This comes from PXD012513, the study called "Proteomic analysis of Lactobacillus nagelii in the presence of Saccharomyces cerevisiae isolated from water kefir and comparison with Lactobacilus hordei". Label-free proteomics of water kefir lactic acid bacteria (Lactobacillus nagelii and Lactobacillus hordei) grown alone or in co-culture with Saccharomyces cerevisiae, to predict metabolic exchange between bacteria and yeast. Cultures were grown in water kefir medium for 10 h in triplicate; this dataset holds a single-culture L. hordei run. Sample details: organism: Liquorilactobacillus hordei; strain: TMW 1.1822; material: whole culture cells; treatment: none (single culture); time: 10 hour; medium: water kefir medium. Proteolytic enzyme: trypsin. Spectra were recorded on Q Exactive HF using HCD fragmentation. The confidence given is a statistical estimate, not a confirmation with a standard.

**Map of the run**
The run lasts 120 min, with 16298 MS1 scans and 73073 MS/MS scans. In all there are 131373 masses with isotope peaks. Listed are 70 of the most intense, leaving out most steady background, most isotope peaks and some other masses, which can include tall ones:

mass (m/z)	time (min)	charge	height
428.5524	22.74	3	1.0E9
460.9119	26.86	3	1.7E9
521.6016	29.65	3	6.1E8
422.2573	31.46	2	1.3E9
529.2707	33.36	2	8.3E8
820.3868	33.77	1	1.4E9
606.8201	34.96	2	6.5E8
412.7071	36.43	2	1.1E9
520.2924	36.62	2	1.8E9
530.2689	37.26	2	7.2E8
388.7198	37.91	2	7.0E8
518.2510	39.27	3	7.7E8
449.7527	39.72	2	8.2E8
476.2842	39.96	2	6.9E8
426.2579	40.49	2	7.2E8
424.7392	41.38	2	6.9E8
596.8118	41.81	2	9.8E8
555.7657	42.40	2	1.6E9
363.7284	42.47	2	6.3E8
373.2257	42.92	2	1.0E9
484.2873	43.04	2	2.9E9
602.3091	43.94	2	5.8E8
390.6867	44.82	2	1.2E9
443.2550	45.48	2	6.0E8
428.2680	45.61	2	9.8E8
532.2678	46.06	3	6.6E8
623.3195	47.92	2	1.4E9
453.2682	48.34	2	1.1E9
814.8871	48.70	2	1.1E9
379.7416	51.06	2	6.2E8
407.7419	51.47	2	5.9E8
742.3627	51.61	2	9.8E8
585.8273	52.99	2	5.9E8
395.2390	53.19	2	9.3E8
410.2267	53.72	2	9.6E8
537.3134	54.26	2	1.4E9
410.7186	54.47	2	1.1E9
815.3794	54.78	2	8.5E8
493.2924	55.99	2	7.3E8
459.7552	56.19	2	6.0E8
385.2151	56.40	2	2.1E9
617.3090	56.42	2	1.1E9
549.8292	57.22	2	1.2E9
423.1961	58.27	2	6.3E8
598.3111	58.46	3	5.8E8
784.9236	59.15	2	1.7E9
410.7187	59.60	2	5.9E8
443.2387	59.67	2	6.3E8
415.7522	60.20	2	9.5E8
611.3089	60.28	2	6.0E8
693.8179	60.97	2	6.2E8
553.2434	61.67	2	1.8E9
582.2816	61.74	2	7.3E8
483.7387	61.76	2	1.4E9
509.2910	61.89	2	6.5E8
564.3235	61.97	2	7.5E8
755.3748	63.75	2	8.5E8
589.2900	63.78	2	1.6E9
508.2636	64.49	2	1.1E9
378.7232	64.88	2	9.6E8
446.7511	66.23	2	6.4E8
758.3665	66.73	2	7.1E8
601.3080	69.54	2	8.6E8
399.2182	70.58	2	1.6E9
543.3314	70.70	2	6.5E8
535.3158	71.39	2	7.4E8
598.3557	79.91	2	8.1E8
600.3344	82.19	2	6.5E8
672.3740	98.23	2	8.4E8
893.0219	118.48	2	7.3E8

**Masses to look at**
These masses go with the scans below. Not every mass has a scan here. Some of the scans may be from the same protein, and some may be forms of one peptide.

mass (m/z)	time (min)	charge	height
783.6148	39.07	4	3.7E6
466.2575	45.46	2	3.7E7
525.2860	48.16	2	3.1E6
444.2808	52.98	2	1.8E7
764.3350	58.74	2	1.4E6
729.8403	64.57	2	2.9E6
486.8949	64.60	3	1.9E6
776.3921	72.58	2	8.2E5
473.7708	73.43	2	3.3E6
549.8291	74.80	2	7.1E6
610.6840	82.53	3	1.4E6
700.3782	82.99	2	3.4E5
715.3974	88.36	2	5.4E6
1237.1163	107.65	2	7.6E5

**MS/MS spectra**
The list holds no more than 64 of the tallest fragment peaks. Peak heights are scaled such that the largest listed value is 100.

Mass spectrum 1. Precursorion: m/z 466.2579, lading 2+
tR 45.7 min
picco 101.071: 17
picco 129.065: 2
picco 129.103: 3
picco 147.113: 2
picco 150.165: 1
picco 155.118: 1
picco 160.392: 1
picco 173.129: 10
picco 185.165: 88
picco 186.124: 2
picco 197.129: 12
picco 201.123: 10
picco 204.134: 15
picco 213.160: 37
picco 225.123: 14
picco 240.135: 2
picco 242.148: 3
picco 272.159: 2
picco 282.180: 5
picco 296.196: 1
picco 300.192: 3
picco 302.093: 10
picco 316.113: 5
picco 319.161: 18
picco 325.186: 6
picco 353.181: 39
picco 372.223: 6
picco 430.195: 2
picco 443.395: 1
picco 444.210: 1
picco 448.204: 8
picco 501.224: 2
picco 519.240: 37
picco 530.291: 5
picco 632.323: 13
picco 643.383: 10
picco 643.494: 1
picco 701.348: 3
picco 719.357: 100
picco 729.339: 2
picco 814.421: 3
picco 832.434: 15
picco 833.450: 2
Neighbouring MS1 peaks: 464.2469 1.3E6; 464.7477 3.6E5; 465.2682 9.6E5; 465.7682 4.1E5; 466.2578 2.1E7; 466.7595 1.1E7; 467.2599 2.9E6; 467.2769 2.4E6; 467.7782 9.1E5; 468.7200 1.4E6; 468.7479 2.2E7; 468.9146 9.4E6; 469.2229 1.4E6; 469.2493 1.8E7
Fragment assignments: 147.113 -> y1 +K; 204.134 -> y2 +G; 319.161 -> y3 +D; 448.204 -> y4 +E; 519.240 -> y5 +A; 632.323 -> y6 +I; 719.357 -> y7 +S; 832.434 -> y8 +L; 213.160 -> b2 +VL; 300.192 -> b3 +S; 129.103 -> y1-H2O; 186.124 -> y2-H2O; 430.195 -> y4-H2O; 701.348 -> y7-H2O; 282.180 -> b3-H2O; 185.165 -> a2; 173.129 -> internal LS-CO; 201.123 -> internal LS; 272.159 -> internal SIA; 316.113 -> internal AED
Candidate: VLSIAEDGK
Estimated probability: 99%
From: RNA-binding protein S1 (BSQ49_02595, A0A3Q8CSC9, Liquorilactobacillus hordei)

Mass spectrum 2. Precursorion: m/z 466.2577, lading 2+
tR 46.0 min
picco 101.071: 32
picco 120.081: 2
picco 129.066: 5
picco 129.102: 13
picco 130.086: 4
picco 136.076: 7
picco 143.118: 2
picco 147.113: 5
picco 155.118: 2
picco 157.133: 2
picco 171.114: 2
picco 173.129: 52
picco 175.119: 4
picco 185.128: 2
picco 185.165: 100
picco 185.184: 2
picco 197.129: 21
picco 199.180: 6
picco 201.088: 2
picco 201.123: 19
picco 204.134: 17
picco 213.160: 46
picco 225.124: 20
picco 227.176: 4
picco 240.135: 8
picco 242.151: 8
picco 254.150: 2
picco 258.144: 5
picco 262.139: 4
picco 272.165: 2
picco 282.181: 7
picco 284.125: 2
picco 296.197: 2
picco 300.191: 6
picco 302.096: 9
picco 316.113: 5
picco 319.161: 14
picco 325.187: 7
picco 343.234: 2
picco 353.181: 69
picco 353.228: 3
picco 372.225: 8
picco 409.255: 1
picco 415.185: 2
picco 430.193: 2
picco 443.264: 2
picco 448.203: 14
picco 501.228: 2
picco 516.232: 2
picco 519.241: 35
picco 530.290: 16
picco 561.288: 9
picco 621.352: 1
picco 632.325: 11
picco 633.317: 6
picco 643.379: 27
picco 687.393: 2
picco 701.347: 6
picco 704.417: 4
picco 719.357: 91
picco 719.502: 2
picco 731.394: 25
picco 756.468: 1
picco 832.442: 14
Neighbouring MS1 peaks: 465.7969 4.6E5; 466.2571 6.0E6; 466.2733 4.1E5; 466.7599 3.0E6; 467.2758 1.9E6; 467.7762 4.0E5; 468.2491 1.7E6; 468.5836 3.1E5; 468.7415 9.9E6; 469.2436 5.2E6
Same precursor as scan 1 and at about the same time. Recurring here: scan 1's y1, y2, y3, y4, y5, y6, y7 and y8.
Fragment assignments: 147.113 -> y1 +K; 204.134 -> y2 +G; 319.161 -> y3 +D; 448.203 -> y4 +E; 519.241 -> y5 +A; 632.325 -> y6 +I; 719.357 -> y7 +S; 832.442 -> y8 +L; 213.160 -> b2 +VL; 300.191 -> b3 +S; 129.102 -> y1-H2O; 130.086 -> y1-NH3; 430.193 -> y4-H2O; 501.228 -> y5-H2O; 701.347 -> y7-H2O; 282.181 -> b3-H2O; 185.165 -> a2; 157.133 -> internal IA-CO; 173.129 -> internal LS-CO; 185.128 -> internal IA; 201.088 -> internal AE; 201.123 -> internal LS; 302.096 -> internal EDG; 316.113 -> internal AED
Candidate: VLSIAEDGK
Estimated probability: 99%
From: RNA-binding protein S1 (BSQ49_02595, A0A3Q8CSC9, Liquorilactobacillus hordei)

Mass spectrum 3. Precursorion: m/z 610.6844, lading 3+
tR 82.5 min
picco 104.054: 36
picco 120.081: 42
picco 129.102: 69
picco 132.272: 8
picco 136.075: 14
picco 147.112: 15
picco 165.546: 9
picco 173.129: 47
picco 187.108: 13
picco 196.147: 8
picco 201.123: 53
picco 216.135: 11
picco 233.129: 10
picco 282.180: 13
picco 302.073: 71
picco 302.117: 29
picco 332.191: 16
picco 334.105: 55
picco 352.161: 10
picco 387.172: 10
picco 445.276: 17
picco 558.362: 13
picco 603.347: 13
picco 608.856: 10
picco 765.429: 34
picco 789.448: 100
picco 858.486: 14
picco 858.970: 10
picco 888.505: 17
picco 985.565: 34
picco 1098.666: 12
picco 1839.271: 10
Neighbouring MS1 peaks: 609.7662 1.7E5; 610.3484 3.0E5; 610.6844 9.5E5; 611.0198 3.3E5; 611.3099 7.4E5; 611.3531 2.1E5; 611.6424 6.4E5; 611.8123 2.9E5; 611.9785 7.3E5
Fragment assignments: 147.112 -> y1 +K; 332.191 -> y3 +NA; 445.276 -> y4 +I; 558.362 -> y5 +I; 985.565 -> y9; 1098.666 -> y10 +I; 765.429 -> y14(2+); 858.486 -> y16(2+) +SV; 201.123 -> b2 +LS; 129.102 -> y1-H2O; 282.180 -> b3-H2O; 173.129 -> a2
Candidate: LSVTDSKIEGLQIINAK picked at isotope +1
Estimated probability: 99%
From: dTDP-4-dehydrorhamnose 3,5-epimerase (BSQ49_09425, A0A3S6QQM3, Liquorilactobacillus hordei)

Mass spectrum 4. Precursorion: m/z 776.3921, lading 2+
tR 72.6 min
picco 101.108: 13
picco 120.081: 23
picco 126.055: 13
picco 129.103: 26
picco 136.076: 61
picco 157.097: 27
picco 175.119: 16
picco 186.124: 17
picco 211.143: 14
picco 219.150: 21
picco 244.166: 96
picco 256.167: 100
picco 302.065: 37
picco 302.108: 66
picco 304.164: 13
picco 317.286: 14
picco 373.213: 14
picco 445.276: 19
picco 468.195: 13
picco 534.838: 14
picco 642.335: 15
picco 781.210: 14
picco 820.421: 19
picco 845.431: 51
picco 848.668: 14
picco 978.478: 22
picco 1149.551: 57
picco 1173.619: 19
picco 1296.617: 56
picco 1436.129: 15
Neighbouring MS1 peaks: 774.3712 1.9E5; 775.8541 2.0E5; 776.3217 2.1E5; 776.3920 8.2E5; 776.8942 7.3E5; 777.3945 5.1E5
Fragment assignments: 244.166 -> y2 +PK; 820.421 -> y7; 978.478 -> y9 +GT; 1149.551 -> y11 +GN; 1296.617 -> y12 +F; 157.097 -> b2 +GV; 256.167 -> b3 +V; 129.103 -> a2; 304.164 -> internal VFG; 101.108 -> Imm-K; 120.081 -> Imm-F; 136.076 -> Imm-Y
Candidate: GVVFGNGTGDLYQPK
Estimated probability: 90%
From: RNA methyltransferase (BSQ49_04845, A0A3Q8CYF6, Liquorilactobacillus hordei)

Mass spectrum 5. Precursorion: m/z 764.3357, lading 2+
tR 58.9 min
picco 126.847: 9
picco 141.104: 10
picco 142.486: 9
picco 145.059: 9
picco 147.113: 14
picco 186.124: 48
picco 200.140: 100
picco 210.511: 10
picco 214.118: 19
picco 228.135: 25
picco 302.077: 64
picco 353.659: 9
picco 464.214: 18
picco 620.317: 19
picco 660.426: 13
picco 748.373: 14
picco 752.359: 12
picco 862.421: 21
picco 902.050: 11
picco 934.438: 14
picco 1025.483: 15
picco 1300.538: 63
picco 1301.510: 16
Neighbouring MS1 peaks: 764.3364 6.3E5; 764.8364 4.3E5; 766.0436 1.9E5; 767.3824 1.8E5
Fragment assignments: none made
Candidate: unknown

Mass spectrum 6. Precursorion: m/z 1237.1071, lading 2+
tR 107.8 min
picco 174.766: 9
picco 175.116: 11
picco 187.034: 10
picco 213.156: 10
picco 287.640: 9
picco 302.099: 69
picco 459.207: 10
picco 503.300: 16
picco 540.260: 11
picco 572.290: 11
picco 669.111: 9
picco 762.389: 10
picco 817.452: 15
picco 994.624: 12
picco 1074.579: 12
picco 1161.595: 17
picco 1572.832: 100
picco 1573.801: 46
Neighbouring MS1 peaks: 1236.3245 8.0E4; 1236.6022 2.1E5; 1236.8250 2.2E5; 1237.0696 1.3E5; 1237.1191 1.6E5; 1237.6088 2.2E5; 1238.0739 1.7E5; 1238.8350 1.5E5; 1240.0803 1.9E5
Fragment assignments: 175.116 -> y1 +R; 503.300 -> y4 +NLT; 817.452 -> y7 +SQV; 1074.579 -> y9 +AW; 1161.595 -> y10 +S; 1573.801 -> y14
Candidate: QSSYSSFLPN(deam)TVSAWSQVNLTR
Estimated probability: 45%
Alternatives: QSSYSSFLPNTVSAWSQVNLTR picked at isotope +1 (40%)
A deamidated peptide is hard to tell from a heavier isotope of the unmodified one.
From: dTDP-4-dehydrorhamnose 3,5-epimerase (BSQ49_09425, A0A3S6QQM3, Liquorilactobacillus hordei)

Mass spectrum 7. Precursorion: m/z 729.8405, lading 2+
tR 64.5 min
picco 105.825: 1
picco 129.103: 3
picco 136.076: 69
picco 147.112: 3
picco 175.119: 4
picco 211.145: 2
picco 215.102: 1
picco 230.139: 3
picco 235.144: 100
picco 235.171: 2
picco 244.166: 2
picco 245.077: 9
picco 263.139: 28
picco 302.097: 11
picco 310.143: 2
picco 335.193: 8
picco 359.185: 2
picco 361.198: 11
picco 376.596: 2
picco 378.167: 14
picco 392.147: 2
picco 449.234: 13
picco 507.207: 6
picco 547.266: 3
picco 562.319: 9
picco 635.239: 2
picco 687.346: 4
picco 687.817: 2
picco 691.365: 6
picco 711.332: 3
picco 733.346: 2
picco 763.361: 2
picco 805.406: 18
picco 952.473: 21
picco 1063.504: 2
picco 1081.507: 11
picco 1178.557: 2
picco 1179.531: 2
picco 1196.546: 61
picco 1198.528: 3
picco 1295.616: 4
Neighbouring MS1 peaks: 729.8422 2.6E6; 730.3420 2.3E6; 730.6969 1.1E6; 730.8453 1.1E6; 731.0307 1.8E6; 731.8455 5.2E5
Fragment assignments: 147.112 -> y1 +K; 335.193 -> y3 +ST; 449.234 -> y4 +N; 562.319 -> y5 +L; 691.365 -> y6 +E; 805.406 -> y7 +N; 952.473 -> y8 +F; 1081.507 -> y9 +E; 1196.546 -> y10 +D; 1295.616 -> y11 +V; 263.139 -> b2 +YV; 378.167 -> b3 +D; 507.207 -> b4 +E; 129.103 -> y1-H2O; 1063.504 -> y9-H2O; 1179.531 -> y10-NH3; 235.144 -> a2; 215.102 -> internal VD; 245.077 -> internal DE; 392.147 -> internal DEF; 136.076 -> Imm-Y
Candidate: YVDEFNELNSTK
Estimated probability: 99%
From: RNA methyltransferase (BSQ49_04845, A0A3Q8CYF6, Liquorilactobacillus hordei)

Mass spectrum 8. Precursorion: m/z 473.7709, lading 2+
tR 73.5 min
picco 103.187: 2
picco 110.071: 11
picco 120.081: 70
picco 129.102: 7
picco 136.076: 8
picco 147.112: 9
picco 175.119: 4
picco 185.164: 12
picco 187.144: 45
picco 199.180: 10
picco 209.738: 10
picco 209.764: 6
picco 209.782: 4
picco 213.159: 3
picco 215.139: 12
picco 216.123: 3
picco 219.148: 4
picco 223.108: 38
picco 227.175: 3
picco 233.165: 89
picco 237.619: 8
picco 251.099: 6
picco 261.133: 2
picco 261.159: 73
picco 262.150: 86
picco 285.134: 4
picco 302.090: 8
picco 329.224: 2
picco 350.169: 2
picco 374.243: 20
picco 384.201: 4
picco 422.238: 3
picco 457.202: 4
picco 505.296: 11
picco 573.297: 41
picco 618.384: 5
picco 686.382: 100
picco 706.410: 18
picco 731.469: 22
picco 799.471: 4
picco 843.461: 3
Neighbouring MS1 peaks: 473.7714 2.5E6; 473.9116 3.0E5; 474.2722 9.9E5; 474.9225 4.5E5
Fragment assignments: 175.119 -> y1 +R; 262.150 -> y2 +S; 237.619 -> y4(2+) +PD; 573.297 -> y5 +V; 686.382 -> y6 +I; 799.471 -> y7 +L; 261.159 -> b2 +FL; 374.243 -> b3 +I; 457.202 -> y4-NH3; 233.165 -> a2; 185.164 -> internal IV-CO; 199.180 -> internal LI-CO; 213.159 -> internal IV; 227.175 -> internal LI; 120.081 -> Imm-F
Candidate: FLIVPDSR
Estimated probability: 99%
From: RNA methyltransferase (BSQ49_04845, A0A3Q8CYF6, Liquorilactobacillus hordei)

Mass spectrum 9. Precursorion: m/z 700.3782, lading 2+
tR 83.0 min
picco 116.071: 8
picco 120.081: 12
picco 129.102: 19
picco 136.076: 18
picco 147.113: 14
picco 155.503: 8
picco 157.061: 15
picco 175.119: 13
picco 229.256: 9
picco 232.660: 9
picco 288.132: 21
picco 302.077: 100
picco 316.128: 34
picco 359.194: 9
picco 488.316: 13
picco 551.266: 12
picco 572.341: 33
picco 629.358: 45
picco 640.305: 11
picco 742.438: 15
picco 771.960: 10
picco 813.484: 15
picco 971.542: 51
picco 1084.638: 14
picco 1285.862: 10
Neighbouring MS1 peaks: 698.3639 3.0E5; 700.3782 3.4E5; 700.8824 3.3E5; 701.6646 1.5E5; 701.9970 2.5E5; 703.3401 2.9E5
Fragment assignments: none made
Candidate: unidentified

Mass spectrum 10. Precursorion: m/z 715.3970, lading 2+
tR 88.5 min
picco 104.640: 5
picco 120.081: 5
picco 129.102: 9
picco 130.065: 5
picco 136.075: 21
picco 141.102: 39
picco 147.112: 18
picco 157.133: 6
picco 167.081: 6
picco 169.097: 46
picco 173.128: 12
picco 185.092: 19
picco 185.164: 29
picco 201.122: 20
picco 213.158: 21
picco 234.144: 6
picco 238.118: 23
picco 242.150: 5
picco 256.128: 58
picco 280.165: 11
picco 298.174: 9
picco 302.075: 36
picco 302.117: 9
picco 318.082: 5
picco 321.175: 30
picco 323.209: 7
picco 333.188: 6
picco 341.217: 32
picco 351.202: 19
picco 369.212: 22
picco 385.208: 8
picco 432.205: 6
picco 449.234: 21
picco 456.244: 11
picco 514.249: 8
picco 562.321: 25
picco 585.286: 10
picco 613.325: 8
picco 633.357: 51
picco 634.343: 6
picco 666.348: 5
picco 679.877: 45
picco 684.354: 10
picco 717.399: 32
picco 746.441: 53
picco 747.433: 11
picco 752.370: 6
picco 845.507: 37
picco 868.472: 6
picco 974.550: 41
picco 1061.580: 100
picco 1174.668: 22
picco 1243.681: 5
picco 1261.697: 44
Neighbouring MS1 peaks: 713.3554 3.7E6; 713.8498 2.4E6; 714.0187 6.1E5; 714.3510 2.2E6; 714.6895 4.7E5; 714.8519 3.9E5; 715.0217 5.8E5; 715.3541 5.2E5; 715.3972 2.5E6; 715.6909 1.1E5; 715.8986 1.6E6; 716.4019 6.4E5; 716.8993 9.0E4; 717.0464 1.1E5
Fragment assignments: 147.112 -> y1 +K; 234.144 -> y2 +S; 321.175 -> y3 +S; 449.234 -> y4 +Q; 562.321 -> y5 +L; 633.357 -> y6 +A; 746.441 -> y7 +L; 845.507 -> y8 +V; 974.550 -> y9 +E; 1061.580 -> y10 +S; 1174.668 -> y11 +L; 1261.697 -> y12 +S; 679.877 -> y13(2+) +P; 169.097 -> b2 +AP; 256.128 -> b3 +S; 369.212 -> b4 +L; 456.244 -> b5 +S; 585.286 -> b6 +E; 684.354 -> b7 +V; 868.472 -> b9 +LA; 129.102 -> y1-H2O; 432.205 -> y4-NH3; 1243.681 -> y12-H2O; 238.118 -> b3-H2O; 351.202 -> b4-H2O; 666.348 -> b7-H2O; 141.102 -> a2; 341.217 -> a4; 167.081 -> internal PS-H2O; 173.128 -> internal SL-CO; 185.092 -> internal PS; 185.164 -> internal VL-CO; 201.122 -> internal SL; 213.158 -> internal VL; 242.150 -> internal LQ; 280.165 -> internal PSL-H2O; 298.174 -> internal PSL; 385.208 -> internal PSLS; 514.249 -> internal PSLSE
Candidate: APSLSEVLALQSSK
Estimated probability: 99%
From: dTDP-4-dehydrorhamnose 3,5-epimerase (BSQ49_09425, A0A3S6QQM3, Liquorilactobacillus hordei)

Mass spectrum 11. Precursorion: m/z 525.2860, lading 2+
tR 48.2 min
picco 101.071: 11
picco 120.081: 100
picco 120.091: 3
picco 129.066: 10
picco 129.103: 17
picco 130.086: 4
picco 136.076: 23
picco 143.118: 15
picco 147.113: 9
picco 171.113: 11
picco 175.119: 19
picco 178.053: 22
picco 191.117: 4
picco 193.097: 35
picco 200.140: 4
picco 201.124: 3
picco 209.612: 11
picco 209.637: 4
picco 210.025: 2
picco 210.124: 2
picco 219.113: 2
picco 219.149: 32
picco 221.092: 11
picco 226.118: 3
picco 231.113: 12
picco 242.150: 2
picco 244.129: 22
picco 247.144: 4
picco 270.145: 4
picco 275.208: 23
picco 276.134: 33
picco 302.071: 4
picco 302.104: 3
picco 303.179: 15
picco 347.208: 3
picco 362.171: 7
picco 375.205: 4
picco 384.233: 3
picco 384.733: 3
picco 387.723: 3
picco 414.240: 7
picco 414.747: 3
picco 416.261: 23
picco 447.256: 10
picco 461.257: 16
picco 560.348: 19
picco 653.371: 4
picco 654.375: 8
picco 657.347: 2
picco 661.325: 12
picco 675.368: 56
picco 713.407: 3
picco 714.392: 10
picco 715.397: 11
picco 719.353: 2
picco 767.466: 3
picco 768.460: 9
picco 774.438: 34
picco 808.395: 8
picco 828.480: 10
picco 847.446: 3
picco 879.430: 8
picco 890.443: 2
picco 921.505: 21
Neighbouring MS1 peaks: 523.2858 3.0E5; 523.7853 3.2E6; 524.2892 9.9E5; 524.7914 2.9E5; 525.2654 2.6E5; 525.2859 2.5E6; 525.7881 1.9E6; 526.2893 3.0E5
Fragment assignments: 147.113 -> y1 +K; 275.208 -> y2 +K; 447.256 -> y4 +GD; 560.348 -> y5 +L; 675.368 -> y6 +D; 774.438 -> y7 +V; 387.723 -> y7(2+); 921.505 -> y8 +F; 461.257 -> y8(2+); 129.066 -> b2 +GA; 276.134 -> b3 +F; 375.205 -> b4 +V; 129.103 -> y1-H2O; 130.086 -> y1-NH3; 101.071 -> a2; 347.208 -> a4; 143.118 -> internal LG-CO; 171.113 -> internal LG; 191.117 -> internal AF-CO; 219.113 -> internal AF; 219.149 -> internal FV-CO; 244.129 -> internal DK; 247.144 -> internal FV; 362.171 -> internal FVD; 120.081 -> Imm-F
Candidate: GAFVDLGDKK
Estimated probability: 99%
From: RNA-binding protein S1 (BSQ49_02595, A0A3Q8CSC9, Liquorilactobacillus hordei)

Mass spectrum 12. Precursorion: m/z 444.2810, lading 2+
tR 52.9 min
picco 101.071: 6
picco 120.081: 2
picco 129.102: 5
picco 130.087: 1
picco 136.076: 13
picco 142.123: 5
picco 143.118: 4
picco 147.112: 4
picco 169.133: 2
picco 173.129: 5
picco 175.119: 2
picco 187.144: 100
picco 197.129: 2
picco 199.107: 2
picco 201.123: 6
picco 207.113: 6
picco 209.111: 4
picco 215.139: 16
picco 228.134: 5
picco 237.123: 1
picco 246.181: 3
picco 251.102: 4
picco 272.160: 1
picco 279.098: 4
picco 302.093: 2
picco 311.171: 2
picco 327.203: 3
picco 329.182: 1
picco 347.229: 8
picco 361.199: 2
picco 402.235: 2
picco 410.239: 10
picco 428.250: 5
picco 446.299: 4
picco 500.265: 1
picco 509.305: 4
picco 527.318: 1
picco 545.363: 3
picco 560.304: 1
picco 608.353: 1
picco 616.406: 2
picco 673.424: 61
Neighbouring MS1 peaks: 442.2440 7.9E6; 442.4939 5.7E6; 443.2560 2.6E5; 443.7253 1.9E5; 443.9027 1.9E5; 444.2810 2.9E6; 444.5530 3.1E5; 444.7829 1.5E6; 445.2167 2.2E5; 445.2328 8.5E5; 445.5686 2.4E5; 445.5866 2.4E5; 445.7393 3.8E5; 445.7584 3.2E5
Fragment assignments: 147.112 -> y1 +K; 246.181 -> y2 +V; 347.229 -> y3 +T; 446.299 -> y4 +V; 545.363 -> y5 +V; 616.406 -> y6 +A; 673.424 -> y7 +G; 215.139 -> b2 +TI; 272.160 -> b3 +G; 129.102 -> y1-H2O; 130.087 -> y1-NH3; 197.129 -> b2-H2O; 187.144 -> a2; 173.129 -> internal VT-CO; 201.123 -> internal VT; 228.134 -> internal GAV; 327.203 -> internal GAVV
Candidate: TIGAVVTVK
Estimated probability: 99%
From: dTDP-4-dehydrorhamnose 3,5-epimerase (BSQ49_09425, A0A3S6QQM3, Liquorilactobacillus hordei)

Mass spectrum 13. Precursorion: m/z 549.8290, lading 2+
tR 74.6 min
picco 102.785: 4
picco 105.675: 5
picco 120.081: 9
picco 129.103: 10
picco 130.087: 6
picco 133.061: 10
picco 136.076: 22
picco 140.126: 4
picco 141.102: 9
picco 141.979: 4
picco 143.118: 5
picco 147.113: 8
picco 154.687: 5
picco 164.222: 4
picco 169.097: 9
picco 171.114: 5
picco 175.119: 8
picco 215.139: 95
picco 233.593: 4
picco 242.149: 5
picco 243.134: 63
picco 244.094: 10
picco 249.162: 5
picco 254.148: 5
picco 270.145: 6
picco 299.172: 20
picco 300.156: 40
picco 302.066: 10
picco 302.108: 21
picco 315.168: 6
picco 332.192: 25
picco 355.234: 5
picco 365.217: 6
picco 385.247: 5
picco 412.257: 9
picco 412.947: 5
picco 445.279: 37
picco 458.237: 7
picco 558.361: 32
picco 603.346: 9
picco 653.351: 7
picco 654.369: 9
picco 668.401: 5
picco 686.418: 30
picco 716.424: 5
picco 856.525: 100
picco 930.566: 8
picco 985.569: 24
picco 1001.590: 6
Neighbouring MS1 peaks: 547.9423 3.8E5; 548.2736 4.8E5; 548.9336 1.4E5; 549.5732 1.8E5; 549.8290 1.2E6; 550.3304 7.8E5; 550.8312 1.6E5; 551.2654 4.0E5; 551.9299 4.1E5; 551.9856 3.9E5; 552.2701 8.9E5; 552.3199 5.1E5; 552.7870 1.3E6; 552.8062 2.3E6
Fragment assignments: 147.113 -> y1 +K; 332.192 -> y3 +NA; 445.279 -> y4 +I; 558.361 -> y5 +I; 686.418 -> y6 +Q; 856.525 -> y8 +GL; 985.569 -> y9 +E; 243.134 -> b2 +IE; 300.156 -> b3 +G; 129.103 -> y1-H2O; 130.087 -> y1-NH3; 315.168 -> y3-NH3; 215.139 -> a2; 143.118 -> internal GL-CO; 171.114 -> internal GL; 242.149 -> internal LQ; 299.172 -> internal GLQ; 355.234 -> internal LQI; 412.257 -> internal GLQI
Candidate: IEGLQIINAK
Estimated probability: 99%
From: dTDP-4-dehydrorhamnose 3,5-epimerase (BSQ49_09425, A0A3S6QQM3, Liquorilactobacillus hordei)

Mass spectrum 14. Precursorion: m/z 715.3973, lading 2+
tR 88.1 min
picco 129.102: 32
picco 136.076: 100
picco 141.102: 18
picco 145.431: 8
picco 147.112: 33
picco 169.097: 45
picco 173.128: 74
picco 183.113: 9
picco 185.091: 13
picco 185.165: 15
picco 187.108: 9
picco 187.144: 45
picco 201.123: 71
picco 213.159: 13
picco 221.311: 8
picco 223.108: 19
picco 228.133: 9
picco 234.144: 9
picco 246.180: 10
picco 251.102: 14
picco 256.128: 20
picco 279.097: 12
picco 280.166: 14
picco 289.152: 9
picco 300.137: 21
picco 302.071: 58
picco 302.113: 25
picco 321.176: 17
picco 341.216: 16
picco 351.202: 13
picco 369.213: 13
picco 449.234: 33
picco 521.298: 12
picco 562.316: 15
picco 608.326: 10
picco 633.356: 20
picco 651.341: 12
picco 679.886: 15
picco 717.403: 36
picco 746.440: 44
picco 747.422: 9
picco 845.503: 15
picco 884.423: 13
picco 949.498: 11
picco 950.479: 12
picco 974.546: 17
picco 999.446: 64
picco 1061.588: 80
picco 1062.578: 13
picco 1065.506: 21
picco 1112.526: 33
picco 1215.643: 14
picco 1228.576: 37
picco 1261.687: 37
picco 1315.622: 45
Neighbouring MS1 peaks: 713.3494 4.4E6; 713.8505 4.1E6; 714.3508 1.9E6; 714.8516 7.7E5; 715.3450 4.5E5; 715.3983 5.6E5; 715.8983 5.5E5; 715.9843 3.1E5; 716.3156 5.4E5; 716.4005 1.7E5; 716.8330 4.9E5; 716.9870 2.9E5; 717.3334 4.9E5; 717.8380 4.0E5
The same precursor as scan 10 and at about the same time. Shared peaks include scan 10's y5, y6, y7, y8, y9, y10, y12 and y13(2+).
Fragment assignments: 147.112 -> y1 +K; 234.144 -> y2 +S; 321.176 -> y3 +S; 449.234 -> y4 +Q; 562.316 -> y5 +L; 633.356 -> y6 +A; 746.440 -> y7 +L; 845.503 -> y8 +V; 974.546 -> y9 +E; 1061.588 -> y10 +S; 1261.687 -> y12 +SL; 679.886 -> y13(2+) +P; 169.097 -> b2 +AP; 256.128 -> b3 +S; 369.213 -> b4 +L; 129.102 -> y1-H2O; 351.202 -> b4-H2O; 141.102 -> a2; 228.133 -> a3; 341.216 -> a4
Candidate: APSLSEVLALQSSK
Estimated probability: 99%
From: dTDP-4-dehydrorhamnose 3,5-epimerase (BSQ49_09425, A0A3S6QQM3, Liquorilactobacillus hordei)

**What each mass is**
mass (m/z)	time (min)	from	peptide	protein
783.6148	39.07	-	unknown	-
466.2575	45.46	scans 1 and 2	VLSIAEDGK	RNA-binding protein S1 (A0A3Q8CSC9)
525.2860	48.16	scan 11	GAFVDLGDKK	RNA-binding protein S1 (A0A3Q8CSC9)
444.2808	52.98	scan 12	TIGAVVTVK	dTDP-4-dehydrorhamnose 3,5-epimerase (A0A3S6QQM3)
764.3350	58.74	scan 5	unknown	-
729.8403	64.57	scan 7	YVDEFNELNSTK	RNA methyltransferase (A0A3Q8CYF6)
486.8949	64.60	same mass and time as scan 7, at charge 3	YVDEFNELNSTK	RNA methyltransferase (A0A3Q8CYF6)
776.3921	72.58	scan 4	GVVFGNGTGDLYQPK	RNA methyltransferase (A0A3Q8CYF6)
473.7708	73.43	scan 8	FLIVPDSR	RNA methyltransferase (A0A3Q8CYF6)
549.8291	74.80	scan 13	IEGLQIINAK	dTDP-4-dehydrorhamnose 3,5-epimerase (A0A3S6QQM3)
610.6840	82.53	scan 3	LSVTDSKIEGLQIINAK picked at isotope +1	dTDP-4-dehydrorhamnose 3,5-epimerase (A0A3S6QQM3)
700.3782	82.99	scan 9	unknown	-
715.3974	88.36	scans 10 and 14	APSLSEVLALQSSK	dTDP-4-dehydrorhamnose 3,5-epimerase (A0A3S6QQM3)
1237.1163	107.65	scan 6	QSSYSSFLPN(deam)TVSAWSQVNLTR (uncertain)	dTDP-4-dehydrorhamnose 3,5-epimerase (A0A3S6QQM3)

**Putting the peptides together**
- Scans 1, 2 and 11: 2 peptides of RNA-binding protein S1 (BSQ49_02595, A0A3Q8CSC9, Liquorilactobacillus hordei). These scans cover residues 20-29 and 60-68 of its 169 residues.
- Scans 3, 6, 10, 12, 13 and 14: 5 peptides of dTDP-4-dehydrorhamnose 3,5-epimerase (BSQ49_09425, A0A3S6QQM3, Liquorilactobacillus hordei). These scans cover residues 8-24, 39-60, 98-106 and 179-192 of its 195 residues.
- Scans 4, 7 and 8: 3 peptides of RNA methyltransferase (BSQ49_04845, A0A3Q8CYF6, Liquorilactobacillus hordei). These scans cover residues 51-70 and 140-154 of its 257 residues.